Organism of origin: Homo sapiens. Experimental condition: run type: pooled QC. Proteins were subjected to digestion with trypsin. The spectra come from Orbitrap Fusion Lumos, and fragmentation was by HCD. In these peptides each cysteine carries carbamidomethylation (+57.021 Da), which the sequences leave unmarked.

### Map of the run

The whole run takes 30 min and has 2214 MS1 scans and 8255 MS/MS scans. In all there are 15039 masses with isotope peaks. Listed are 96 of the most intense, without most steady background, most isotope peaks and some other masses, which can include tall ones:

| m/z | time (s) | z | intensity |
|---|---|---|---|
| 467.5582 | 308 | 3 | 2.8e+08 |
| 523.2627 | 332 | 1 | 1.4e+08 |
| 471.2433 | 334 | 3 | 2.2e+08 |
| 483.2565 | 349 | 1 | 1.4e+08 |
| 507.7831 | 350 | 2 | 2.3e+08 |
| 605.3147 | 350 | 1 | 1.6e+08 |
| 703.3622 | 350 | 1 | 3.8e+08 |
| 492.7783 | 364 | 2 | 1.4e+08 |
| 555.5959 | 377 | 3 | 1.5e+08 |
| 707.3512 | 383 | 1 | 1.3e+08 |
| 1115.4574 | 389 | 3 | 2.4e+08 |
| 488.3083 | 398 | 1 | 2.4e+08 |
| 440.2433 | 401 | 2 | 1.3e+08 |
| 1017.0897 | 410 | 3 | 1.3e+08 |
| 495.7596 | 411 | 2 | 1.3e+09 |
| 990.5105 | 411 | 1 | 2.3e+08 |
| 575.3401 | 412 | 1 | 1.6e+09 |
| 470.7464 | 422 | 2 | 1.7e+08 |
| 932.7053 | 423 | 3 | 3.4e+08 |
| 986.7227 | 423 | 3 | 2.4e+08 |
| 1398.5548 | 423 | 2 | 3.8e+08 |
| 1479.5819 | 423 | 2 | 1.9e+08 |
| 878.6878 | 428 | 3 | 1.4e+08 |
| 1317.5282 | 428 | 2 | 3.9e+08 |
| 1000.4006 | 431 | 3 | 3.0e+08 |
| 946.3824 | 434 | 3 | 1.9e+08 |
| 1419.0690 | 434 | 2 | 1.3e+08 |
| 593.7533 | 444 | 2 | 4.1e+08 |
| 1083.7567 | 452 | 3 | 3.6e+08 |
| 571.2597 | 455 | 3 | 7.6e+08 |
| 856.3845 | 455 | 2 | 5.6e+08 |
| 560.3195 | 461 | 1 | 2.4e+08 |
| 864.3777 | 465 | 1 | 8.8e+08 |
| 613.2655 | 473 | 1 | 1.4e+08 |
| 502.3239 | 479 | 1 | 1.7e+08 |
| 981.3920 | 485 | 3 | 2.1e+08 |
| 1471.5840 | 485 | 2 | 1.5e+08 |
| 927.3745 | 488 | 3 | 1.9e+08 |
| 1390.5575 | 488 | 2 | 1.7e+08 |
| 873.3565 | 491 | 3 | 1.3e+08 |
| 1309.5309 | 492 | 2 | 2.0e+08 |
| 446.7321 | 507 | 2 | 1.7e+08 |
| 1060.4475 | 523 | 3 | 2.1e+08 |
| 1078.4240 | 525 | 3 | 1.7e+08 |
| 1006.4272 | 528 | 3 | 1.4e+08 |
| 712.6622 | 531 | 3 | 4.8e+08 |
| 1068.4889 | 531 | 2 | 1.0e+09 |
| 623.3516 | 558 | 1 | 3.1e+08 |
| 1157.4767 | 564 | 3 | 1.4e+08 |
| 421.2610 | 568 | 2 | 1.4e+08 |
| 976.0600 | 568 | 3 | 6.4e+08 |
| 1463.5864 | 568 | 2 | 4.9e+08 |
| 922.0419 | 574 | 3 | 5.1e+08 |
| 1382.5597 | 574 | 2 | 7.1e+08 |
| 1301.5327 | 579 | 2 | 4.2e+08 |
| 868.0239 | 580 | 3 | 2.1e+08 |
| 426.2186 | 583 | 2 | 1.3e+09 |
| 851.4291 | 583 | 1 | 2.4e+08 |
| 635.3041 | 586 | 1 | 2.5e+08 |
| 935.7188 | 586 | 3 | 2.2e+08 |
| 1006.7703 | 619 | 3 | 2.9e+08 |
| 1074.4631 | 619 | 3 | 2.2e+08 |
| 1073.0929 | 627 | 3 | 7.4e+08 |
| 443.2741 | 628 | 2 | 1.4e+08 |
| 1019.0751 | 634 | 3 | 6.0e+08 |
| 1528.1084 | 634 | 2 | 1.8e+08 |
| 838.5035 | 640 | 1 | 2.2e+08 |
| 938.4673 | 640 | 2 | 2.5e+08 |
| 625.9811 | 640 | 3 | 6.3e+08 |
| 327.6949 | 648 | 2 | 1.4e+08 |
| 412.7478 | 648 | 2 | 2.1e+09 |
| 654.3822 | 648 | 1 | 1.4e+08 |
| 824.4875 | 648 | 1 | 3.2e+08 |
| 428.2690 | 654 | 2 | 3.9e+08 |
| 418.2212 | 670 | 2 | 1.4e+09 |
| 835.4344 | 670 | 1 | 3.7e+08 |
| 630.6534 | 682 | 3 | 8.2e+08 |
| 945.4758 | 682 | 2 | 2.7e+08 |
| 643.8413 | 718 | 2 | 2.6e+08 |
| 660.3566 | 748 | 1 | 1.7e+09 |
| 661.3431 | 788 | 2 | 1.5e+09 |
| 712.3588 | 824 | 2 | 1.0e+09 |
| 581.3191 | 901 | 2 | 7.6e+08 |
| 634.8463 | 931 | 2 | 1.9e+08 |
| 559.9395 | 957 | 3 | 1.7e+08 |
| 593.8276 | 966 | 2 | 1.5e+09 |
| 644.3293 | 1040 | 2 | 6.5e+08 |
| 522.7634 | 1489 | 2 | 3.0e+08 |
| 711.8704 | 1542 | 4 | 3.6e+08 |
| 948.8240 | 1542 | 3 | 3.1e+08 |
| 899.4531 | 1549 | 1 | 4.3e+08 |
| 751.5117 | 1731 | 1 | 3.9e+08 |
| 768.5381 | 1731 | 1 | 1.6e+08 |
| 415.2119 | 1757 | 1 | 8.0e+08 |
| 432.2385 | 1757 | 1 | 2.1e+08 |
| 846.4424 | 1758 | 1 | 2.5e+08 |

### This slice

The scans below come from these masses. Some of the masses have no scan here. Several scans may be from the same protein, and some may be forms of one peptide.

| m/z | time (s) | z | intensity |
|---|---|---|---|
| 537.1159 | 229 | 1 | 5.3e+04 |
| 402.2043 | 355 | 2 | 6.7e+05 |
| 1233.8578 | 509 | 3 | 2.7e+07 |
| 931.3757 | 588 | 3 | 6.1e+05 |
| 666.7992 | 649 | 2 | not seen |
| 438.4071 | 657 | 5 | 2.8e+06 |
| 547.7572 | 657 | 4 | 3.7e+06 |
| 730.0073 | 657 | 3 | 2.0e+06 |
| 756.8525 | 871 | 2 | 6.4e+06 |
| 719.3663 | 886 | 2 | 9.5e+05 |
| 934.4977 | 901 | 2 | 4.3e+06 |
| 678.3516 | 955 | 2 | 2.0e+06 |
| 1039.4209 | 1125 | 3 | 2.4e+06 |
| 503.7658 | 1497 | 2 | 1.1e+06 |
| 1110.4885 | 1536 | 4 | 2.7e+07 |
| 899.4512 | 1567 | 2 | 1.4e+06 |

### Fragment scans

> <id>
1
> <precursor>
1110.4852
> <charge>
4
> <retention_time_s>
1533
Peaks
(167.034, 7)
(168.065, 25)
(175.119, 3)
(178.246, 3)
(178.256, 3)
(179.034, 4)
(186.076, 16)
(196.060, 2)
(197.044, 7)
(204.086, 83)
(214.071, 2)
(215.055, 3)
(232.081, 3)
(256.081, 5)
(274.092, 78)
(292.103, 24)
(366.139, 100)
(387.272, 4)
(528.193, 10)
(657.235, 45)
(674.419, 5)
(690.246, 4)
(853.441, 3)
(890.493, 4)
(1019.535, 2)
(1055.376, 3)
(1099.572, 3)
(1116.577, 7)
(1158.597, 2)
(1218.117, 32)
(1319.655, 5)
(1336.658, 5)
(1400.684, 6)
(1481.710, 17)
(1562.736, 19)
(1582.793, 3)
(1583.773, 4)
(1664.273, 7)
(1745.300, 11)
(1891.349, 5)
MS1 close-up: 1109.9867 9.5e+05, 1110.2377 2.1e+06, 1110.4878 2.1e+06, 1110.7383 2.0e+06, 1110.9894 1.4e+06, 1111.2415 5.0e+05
What it could be:
* LDAPTNLQFVN[+2204.7724]ETDSTVLVR isolated at M+2 [90%]
Protein: Fibronectin (FN1, P02751)
Fragment assignments:
| m/z | ion |
|---|---|
| 168.065 | ox HexNAc-2H2O |
| 175.119 | y1 |
| 186.076 | ox HexNAc-H2O |
| 204.086 | ox HexNAc |
| 274.092 | ox NeuAc-H2O |
| 292.103 | ox NeuAc |
| 366.139 | ox HexHexNAc |
| 387.272 | y3 |
| 528.193 | ox Hex2HexNAc |
| 657.235 | ox HexHexNAcNeuAc |
| 674.419 | y6 |
| 853.441 | b8 |
| 890.493 | y8 |
| 1019.535 | y9 |
| 1099.572 | b10 |
| 1116.577 | Y0++ |
| 1218.117 | Y1++ |
| 1319.655 | Y2++ |
| 1400.684 | Y3++ |
| 1481.710 | Y4++ |
| 1562.736 | Y5++ |

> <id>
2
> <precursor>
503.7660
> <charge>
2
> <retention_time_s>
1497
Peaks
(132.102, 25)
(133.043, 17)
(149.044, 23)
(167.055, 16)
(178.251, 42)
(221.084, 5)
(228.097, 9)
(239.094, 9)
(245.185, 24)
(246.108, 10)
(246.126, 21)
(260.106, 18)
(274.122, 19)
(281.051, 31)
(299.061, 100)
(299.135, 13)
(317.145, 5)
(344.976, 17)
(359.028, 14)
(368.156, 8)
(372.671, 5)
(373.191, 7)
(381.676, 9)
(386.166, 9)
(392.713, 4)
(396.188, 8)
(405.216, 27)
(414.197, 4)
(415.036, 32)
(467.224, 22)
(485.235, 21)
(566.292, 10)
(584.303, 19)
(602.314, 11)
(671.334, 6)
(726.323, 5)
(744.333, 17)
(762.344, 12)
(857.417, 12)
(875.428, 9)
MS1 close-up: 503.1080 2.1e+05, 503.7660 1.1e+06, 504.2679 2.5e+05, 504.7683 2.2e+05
What it could be:
* SGTASVVCLL [99%]
Protein: Immunoglobulin kappa light chain (P0DOX7) (or a close relative)
Fragment assignments:
| m/z | ion |
|---|---|
| 132.102 | y1 |
| 133.043 | C(cam) immonium |
| 228.097 | b3-H2O |
| 245.185 | y2 |
| 246.108 | b3 |
| 299.135 | b4-H2O |
| 317.145 | b4 |
| 373.191 | internal-VCL |
| 386.166 | b5-H2O |
| 405.216 | y3 |
| 485.235 | b6-H2O |
| 584.303 | b7-H2O |
| 602.314 | b7 |
| 744.333 | b8-H2O |
| 762.344 | b8 |
| 857.417 | b9-H2O |
| 875.428 | b9 |

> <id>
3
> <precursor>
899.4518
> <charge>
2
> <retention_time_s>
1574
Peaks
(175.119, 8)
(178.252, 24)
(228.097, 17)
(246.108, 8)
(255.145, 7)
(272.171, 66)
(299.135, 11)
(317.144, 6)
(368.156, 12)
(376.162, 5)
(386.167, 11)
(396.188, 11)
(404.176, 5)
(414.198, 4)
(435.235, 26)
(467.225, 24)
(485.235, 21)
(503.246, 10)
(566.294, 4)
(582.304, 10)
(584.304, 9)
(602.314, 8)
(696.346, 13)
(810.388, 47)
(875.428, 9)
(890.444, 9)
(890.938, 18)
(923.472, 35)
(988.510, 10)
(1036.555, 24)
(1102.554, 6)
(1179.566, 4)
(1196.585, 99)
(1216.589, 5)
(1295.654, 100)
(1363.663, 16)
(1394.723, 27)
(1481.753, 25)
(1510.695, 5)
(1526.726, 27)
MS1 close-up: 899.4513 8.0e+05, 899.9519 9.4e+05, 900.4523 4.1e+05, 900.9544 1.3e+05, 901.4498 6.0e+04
Compared with scan 2, this peptide measures about 791.37 Da heavier. Recurring here: that scan's b3, b4, b7 and b9. Shifted by that mass: scan 2's y1 to 923.472 (y7 here), y2 to 1036.555 (y8 here), y3 to 1196.585 (y9 here).
What it could be:
* SGTASVVCLLNNFYPR [99%]
Protein: Immunoglobulin kappa light chain (P0DOX7) (or a close relative)
Fragment assignments:
| m/z | ion |
|---|---|
| 175.119 | y1 |
| 228.097 | b3-H2O |
| 246.108 | b3 |
| 255.145 | y2-NH3 |
| 272.171 | y2 |
| 299.135 | b4-H2O |
| 317.144 | b4 |
| 376.162 | internal-NNF |
| 386.167 | b5-H2O |
| 404.176 | b5 |
| 435.235 | y3 |
| 485.235 | b6-H2O |
| 503.246 | b6 |
| 582.304 | y4 |
| 584.304 | b7-H2O |
| 602.314 | b7 |
| 696.346 | y5 |
| 810.388 | y6 |
| 875.428 | b9 |
| 890.444 | p-H2O++ |
| 890.938 | p-NH3++ |
| 923.472 | y7 |
| 988.510 | b10 |
| 1036.555 | y8 |
| 1102.554 | b11 |
| 1179.566 | y9-NH3 |
| 1196.585 | y9 |
| 1216.589 | b12 |
| 1295.654 | y10 |
| 1363.663 | b13 |
| 1394.723 | y11 |
| 1481.753 | y12 |
| 1526.726 | b14 |

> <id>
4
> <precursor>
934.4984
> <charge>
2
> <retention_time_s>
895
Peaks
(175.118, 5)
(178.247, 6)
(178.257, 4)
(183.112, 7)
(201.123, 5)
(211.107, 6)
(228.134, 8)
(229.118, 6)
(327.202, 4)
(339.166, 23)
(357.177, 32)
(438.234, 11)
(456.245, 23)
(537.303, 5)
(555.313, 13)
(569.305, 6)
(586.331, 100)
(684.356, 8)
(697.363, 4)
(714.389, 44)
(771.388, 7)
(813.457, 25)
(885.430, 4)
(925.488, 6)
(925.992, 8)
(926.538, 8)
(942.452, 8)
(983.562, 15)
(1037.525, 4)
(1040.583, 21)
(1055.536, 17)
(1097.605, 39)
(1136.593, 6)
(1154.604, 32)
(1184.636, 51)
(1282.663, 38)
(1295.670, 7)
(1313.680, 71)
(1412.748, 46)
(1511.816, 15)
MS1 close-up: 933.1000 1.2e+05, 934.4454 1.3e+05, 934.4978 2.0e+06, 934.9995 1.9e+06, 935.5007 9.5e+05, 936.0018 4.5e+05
What it could be:
* GNGQP[+15.9949]VQLQVVWQRSR [35%]
Protein: Exosome complex component 10 (EXOSC10, Q01780), if the peptide is right
Fragment assignments:
| m/z | ion |
|---|---|
| 175.118 | y1 |
| 586.331 | y9++ |
| 925.488 | p-H2O++ |
| 925.992 | p-H2O++ isotope |
| 1037.525 | b10 |
| 1136.593 | b11 |
| 1511.816 | y12 |

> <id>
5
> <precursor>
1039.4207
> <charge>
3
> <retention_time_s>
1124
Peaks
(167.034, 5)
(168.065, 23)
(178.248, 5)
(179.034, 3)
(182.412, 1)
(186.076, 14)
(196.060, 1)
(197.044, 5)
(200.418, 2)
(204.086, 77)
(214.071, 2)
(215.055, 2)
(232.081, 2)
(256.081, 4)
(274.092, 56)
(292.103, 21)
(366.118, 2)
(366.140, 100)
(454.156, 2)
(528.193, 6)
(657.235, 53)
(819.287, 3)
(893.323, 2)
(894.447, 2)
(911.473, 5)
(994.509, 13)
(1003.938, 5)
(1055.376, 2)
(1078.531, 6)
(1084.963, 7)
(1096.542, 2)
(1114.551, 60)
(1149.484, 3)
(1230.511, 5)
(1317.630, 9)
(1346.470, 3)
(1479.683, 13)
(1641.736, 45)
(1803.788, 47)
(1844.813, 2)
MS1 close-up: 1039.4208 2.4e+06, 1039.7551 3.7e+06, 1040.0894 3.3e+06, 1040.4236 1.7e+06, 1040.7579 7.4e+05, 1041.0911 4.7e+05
What it could be: no peptide assigned

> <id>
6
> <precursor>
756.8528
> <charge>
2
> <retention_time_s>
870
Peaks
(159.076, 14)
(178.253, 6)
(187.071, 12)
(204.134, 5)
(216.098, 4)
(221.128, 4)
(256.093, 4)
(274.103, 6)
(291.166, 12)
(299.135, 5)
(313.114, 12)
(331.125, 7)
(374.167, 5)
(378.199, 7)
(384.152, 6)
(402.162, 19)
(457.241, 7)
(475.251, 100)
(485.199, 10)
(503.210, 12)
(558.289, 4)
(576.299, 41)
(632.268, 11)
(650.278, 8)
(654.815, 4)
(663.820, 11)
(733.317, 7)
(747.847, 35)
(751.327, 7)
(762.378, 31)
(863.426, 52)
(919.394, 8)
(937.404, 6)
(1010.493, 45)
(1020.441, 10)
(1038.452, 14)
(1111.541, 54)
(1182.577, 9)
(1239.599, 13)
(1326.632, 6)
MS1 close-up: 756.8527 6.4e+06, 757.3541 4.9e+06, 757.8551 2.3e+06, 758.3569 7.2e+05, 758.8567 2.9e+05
What it could be:
* DASGATFTWTPSSGK [99%]
Protein: Immunoglobulin alpha-2 heavy chain (P0DOX2) (or a close relative)
Fragment assignments:
| m/z | ion |
|---|---|
| 159.076 | a2 |
| 187.071 | b2 |
| 204.134 | y2 |
| 216.098 | internal-ASG |
| 256.093 | b3-H2O |
| 274.103 | b3 |
| 291.166 | y3 |
| 313.114 | b4-H2O |
| 331.125 | b4 |
| 374.167 | a5 |
| 378.199 | y4 |
| 384.152 | b5-H2O |
| 402.162 | b5 |
| 457.241 | y5-H2O |
| 475.251 | y5 |
| 485.199 | b6-H2O |
| 503.210 | b6 |
| 558.289 | y6-H2O |
| 576.299 | y6 |
| 632.268 | b7-H2O |
| 650.278 | b7 |
| 654.815 | y13-H2O++ |
| 663.820 | y13++ |
| 733.317 | b8-H2O |
| 747.847 | p-H2O++ |
| 751.327 | b8 |
| 762.378 | y7 |
| 863.426 | y8 |
| 919.394 | b9-H2O |
| 937.404 | b9 |
| 1010.493 | y9 |
| 1020.441 | b10-H2O |
| 1038.452 | b10 |
| 1111.541 | y10 |
| 1182.577 | y11 |
| 1239.599 | y12 |
| 1326.632 | y13 |

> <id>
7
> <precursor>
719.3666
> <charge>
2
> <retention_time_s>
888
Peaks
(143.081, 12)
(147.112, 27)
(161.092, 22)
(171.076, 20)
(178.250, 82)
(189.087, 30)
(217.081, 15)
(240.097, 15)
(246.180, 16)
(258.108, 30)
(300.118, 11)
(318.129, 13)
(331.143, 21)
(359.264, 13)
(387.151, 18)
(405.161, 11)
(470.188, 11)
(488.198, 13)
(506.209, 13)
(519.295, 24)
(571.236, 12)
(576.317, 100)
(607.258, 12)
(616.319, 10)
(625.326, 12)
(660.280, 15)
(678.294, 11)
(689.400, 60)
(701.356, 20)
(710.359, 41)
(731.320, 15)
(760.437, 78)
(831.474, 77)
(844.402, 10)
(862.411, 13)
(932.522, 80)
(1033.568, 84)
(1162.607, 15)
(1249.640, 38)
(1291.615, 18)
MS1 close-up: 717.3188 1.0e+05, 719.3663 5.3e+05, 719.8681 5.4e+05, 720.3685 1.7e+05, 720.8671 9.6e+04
What it could be: not identified

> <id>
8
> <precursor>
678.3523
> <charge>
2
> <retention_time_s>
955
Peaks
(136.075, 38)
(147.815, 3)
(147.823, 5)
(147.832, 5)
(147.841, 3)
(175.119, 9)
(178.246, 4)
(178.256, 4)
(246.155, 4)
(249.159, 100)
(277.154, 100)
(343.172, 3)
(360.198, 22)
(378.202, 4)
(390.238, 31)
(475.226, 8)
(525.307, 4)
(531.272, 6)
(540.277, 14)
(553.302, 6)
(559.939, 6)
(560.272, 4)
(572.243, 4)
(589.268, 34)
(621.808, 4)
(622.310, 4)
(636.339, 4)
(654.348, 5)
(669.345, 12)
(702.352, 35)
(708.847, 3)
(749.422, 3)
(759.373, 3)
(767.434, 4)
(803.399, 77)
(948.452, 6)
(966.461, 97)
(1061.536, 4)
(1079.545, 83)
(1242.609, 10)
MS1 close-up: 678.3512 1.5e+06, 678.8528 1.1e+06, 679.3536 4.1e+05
What it could be:
* IYLYTLNDNAR [99%]
Protein: Fibronectin (FN1, P02751)
Fragment assignments:
| m/z | ion |
|---|---|
| 136.075 | Y immonium |
| 175.119 | y1 |
| 246.155 | y2 |
| 249.159 | a2 |
| 277.154 | b2 |
| 343.172 | y3-NH3 |
| 360.198 | y3 |
| 378.202 | internal-LYT |
| 390.238 | b3 |
| 475.226 | y4 |
| 525.307 | a4 |
| 531.272 | y9-H2O++ |
| 540.277 | y9++ |
| 553.302 | b4 |
| 572.243 | y5-NH3 |
| 589.268 | y5 |
| 621.808 | y10++ |
| 622.310 | y10++ isotope |
| 636.339 | b5-H2O |
| 654.348 | b5 |
| 669.345 | p-H2O++ |
| 702.352 | y6 |
| 749.422 | b6-H2O |
| 767.434 | b6 |
| 803.399 | y7 |
| 948.452 | y8-H2O |
| 966.461 | y8 |
| 1061.536 | y9-H2O |
| 1079.545 | y9 |
| 1242.609 | y10 |

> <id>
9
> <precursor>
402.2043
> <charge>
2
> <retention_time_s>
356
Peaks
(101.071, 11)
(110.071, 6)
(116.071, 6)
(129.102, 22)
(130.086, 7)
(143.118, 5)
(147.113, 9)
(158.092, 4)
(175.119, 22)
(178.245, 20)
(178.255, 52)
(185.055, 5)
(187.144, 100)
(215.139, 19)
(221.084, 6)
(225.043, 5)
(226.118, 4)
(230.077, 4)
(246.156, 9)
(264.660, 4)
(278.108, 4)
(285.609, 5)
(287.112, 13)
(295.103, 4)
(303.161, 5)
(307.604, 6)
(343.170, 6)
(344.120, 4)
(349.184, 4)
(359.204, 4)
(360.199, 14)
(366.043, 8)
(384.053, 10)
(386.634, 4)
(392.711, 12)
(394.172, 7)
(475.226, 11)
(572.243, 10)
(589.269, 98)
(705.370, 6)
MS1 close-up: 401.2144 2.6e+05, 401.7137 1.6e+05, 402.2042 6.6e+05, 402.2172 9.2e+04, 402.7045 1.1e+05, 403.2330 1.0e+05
Relative to scan 8, this peptide measures about 552.30 Da lighter. Recurring here: scan 8's y1, y2, y3, y4 and y5. Moved by the same mass: that scan's b6 to 215.139 (b2 here).
What it could be:
* TLNDNAR [99%]
Protein: Fibronectin (FN1, P02751)
Fragment assignments:
| m/z | ion |
|---|---|
| 158.092 | y1-NH3 |
| 175.119 | y1 |
| 187.144 | a2 |
| 215.139 | b2 |
| 230.077 | internal-ND |
| 246.156 | y2 |
| 343.170 | y3-NH3 |
| 344.120 | internal-NDN |
| 360.199 | y3 |
| 475.226 | y4 |
| 572.243 | y5-NH3 |
| 589.269 | y5 |

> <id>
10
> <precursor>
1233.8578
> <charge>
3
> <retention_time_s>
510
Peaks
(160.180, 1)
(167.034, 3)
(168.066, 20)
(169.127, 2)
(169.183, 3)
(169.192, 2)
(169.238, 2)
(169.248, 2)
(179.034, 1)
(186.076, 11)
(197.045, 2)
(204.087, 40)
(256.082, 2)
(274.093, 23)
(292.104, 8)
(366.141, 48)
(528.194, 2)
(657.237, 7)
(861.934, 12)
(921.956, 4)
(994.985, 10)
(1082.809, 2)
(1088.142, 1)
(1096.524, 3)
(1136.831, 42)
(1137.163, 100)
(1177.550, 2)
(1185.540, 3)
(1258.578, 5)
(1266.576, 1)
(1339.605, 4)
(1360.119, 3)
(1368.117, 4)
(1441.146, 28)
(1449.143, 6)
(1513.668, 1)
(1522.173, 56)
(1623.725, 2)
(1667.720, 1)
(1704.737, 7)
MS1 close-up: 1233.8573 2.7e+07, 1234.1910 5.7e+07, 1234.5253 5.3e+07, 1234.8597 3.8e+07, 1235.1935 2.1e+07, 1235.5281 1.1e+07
What it could be: unassigned

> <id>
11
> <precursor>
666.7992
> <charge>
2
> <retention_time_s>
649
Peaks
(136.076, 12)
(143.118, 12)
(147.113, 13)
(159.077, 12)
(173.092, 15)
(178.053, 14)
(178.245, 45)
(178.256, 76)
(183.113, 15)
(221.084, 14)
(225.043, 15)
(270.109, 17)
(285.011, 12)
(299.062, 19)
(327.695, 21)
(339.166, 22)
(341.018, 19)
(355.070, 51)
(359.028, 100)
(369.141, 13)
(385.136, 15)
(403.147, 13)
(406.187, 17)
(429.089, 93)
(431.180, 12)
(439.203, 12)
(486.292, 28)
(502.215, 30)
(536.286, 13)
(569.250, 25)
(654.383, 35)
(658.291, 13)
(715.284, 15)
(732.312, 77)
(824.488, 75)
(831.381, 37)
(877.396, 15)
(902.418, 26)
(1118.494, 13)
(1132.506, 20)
What it could be: unknown

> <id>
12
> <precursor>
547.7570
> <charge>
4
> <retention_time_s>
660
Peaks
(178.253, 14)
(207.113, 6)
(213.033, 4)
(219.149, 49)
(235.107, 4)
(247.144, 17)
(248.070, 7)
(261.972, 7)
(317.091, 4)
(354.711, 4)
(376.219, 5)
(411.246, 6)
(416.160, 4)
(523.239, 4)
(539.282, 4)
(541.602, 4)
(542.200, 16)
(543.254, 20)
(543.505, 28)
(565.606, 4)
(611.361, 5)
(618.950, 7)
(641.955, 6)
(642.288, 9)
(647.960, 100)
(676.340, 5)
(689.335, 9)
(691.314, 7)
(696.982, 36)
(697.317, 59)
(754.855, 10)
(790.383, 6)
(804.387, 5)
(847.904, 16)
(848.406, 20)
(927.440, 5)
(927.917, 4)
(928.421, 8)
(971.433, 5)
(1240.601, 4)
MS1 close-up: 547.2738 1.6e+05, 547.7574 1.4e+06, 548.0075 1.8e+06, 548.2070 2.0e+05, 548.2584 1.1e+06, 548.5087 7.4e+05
What it could be:
* VFSCSVMHEALHNHYTQK [99%]
Protein: Immunoglobulin gamma-1 heavy chain (P0DOX5) (or a close relative)
Fragment assignments:
| m/z | ion |
|---|---|
| 207.113 | internal-FS-CO |
| 219.149 | a2 |
| 235.107 | internal-FS |
| 247.144 | b2 |
| 248.070 | internal-SC |
| 376.219 | y3 |
| 539.282 | y4 |
| 543.254 | p-H2O++++ |
| 543.505 | p-NH3++++ |
| 565.606 | y14+++ |
| 618.950 | y15+++ |
| 647.960 | y16+++ |
| 676.340 | y5 |
| 689.335 | y11++ |
| 696.982 | y17+++ |
| 697.317 | y17+++ isotope |
| 754.855 | y12++ |
| 790.383 | y6 |
| 804.387 | y13++ |
| 847.904 | y14++ |
| 848.406 | y14++ isotope |
| 927.440 | y7 |
| 927.917 | y15++ |
| 928.421 | y15++ isotope |
| 971.433 | y16++ |
| 1240.601 | y10 |

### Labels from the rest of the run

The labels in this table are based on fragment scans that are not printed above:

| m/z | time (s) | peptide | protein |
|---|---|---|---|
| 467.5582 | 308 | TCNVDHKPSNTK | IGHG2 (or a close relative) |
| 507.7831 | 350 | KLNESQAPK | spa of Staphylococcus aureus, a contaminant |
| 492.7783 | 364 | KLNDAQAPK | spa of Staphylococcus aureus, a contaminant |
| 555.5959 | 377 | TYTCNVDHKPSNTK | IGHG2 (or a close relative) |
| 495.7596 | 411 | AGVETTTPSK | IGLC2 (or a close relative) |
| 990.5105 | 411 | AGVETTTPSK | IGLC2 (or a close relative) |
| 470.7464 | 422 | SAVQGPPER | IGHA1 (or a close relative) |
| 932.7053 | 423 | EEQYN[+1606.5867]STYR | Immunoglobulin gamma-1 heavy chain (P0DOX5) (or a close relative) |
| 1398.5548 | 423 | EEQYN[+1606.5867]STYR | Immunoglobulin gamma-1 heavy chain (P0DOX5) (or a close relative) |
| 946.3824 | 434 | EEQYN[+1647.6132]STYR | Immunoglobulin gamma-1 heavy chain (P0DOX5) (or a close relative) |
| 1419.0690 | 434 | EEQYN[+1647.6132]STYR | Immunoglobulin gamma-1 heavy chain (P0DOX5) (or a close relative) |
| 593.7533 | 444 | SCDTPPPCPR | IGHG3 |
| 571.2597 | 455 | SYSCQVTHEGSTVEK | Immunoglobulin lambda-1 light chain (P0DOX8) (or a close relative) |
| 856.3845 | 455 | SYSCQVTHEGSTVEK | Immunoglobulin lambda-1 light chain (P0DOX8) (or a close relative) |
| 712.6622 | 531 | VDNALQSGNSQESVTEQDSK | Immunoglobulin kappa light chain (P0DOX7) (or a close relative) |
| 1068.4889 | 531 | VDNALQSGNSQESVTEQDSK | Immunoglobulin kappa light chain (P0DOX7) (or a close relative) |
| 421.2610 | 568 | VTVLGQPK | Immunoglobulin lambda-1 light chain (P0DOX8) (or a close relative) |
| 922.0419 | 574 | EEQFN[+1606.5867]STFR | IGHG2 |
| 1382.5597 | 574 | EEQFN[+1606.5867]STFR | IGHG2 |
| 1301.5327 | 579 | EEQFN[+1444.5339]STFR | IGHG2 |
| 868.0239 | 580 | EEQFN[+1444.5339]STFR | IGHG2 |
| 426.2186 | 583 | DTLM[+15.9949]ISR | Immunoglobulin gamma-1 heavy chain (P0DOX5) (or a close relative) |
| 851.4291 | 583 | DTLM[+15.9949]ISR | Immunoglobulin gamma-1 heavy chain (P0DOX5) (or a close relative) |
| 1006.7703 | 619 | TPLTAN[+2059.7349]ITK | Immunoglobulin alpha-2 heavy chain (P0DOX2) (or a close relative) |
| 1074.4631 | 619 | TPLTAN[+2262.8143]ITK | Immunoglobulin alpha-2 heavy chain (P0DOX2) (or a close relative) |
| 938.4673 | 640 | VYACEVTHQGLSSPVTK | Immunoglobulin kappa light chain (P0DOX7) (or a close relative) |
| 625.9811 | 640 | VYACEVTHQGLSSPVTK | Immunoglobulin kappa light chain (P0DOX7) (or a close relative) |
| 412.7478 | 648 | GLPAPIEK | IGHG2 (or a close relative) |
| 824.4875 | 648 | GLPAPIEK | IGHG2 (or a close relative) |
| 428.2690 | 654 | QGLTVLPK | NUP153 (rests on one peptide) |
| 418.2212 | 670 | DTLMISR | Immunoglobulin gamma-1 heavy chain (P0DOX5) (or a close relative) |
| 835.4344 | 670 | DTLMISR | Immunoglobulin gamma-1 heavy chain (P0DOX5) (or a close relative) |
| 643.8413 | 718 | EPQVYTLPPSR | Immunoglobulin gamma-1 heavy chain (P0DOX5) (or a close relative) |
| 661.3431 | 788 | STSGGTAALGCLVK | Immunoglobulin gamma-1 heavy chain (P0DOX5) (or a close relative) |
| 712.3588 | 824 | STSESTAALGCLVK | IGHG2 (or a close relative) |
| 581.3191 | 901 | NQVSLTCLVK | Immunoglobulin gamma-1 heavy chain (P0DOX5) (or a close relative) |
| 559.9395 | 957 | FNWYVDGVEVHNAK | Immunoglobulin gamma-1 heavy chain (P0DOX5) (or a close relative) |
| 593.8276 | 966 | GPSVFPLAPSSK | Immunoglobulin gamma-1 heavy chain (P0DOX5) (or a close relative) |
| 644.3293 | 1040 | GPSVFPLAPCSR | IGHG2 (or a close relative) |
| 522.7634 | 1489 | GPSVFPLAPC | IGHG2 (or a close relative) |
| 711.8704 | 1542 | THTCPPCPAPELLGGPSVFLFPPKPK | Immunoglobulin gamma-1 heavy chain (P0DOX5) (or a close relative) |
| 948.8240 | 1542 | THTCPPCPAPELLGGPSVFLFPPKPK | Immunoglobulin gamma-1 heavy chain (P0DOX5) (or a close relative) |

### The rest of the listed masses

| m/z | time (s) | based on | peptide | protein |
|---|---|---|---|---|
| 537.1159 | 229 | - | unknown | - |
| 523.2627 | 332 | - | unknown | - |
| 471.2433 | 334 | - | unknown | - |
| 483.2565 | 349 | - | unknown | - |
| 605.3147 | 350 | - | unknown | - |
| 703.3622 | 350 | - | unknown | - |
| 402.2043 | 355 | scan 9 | TLNDNAR | FN1 |
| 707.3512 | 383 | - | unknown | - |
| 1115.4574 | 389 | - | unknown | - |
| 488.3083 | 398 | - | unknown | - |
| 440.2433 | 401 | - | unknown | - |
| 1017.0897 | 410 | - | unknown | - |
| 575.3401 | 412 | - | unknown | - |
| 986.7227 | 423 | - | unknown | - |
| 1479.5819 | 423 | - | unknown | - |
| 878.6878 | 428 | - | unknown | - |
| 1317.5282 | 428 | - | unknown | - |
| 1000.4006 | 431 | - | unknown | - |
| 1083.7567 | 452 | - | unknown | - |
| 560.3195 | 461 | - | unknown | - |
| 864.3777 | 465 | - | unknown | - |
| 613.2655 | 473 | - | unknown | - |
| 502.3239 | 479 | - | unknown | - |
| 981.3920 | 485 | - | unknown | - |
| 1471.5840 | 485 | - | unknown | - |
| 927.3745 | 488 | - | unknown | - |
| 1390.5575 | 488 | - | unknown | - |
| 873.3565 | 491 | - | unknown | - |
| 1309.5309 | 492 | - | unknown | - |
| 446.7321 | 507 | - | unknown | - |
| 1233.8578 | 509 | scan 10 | unknown | - |
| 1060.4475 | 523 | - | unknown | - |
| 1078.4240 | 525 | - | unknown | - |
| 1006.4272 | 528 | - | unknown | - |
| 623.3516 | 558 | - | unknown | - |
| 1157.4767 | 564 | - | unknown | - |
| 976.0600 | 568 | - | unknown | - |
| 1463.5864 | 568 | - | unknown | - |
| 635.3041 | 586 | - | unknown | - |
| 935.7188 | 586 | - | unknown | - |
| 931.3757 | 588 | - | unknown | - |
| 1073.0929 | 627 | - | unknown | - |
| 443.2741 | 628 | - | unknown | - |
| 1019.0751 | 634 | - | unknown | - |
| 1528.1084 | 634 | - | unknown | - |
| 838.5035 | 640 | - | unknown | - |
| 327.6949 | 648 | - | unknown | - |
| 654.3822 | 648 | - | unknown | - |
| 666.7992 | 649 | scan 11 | unknown | - |
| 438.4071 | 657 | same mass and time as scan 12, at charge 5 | VFSCSVMHEALHNHYTQK | Immunoglobulin gamma-1 heavy chain (P0DOX5) (or a close relative) |
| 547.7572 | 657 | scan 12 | VFSCSVMHEALHNHYTQK | Immunoglobulin gamma-1 heavy chain (P0DOX5) (or a close relative) |
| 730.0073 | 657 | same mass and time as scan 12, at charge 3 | VFSCSVMHEALHNHYTQK | Immunoglobulin gamma-1 heavy chain (P0DOX5) (or a close relative) |
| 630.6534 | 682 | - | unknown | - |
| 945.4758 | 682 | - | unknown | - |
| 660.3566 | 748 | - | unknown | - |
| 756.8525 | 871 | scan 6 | DASGATFTWTPSSGK | Immunoglobulin alpha-2 heavy chain (P0DOX2) (or a close relative) |
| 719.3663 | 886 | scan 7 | unknown | - |
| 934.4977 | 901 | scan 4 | GNGQP[+15.9949]VQLQVVWQRSR (only a guess) | EXOSC10, if the peptide is right |
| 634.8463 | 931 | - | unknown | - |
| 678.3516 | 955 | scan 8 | IYLYTLNDNAR | FN1 |
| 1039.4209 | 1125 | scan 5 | unknown | - |
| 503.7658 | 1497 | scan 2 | SGTASVVCLL | Immunoglobulin kappa light chain (P0DOX7) (or a close relative) |
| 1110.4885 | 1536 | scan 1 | LDAPTNLQFVN[+2204.7724]ETDSTVLVR isolated at M+2 | FN1 |
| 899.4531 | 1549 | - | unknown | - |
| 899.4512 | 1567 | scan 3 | SGTASVVCLLNNFYPR | Immunoglobulin kappa light chain (P0DOX7) (or a close relative) |
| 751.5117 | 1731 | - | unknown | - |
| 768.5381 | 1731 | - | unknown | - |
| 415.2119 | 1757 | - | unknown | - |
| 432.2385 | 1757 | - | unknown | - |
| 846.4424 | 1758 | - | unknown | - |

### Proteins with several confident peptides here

- Scans 1, 8 and 9: 3 peptides of Fibronectin (FN1, P02751). These scans cover residues 997-1016 and 1972-1982 of its 2477 residues.
- Scans 2 and 3: 2 peptides of Immunoglobulin kappa light chain (P0DOX7). These scans cover residues 127-142 of its 214 residues. Each could also come from a close relative.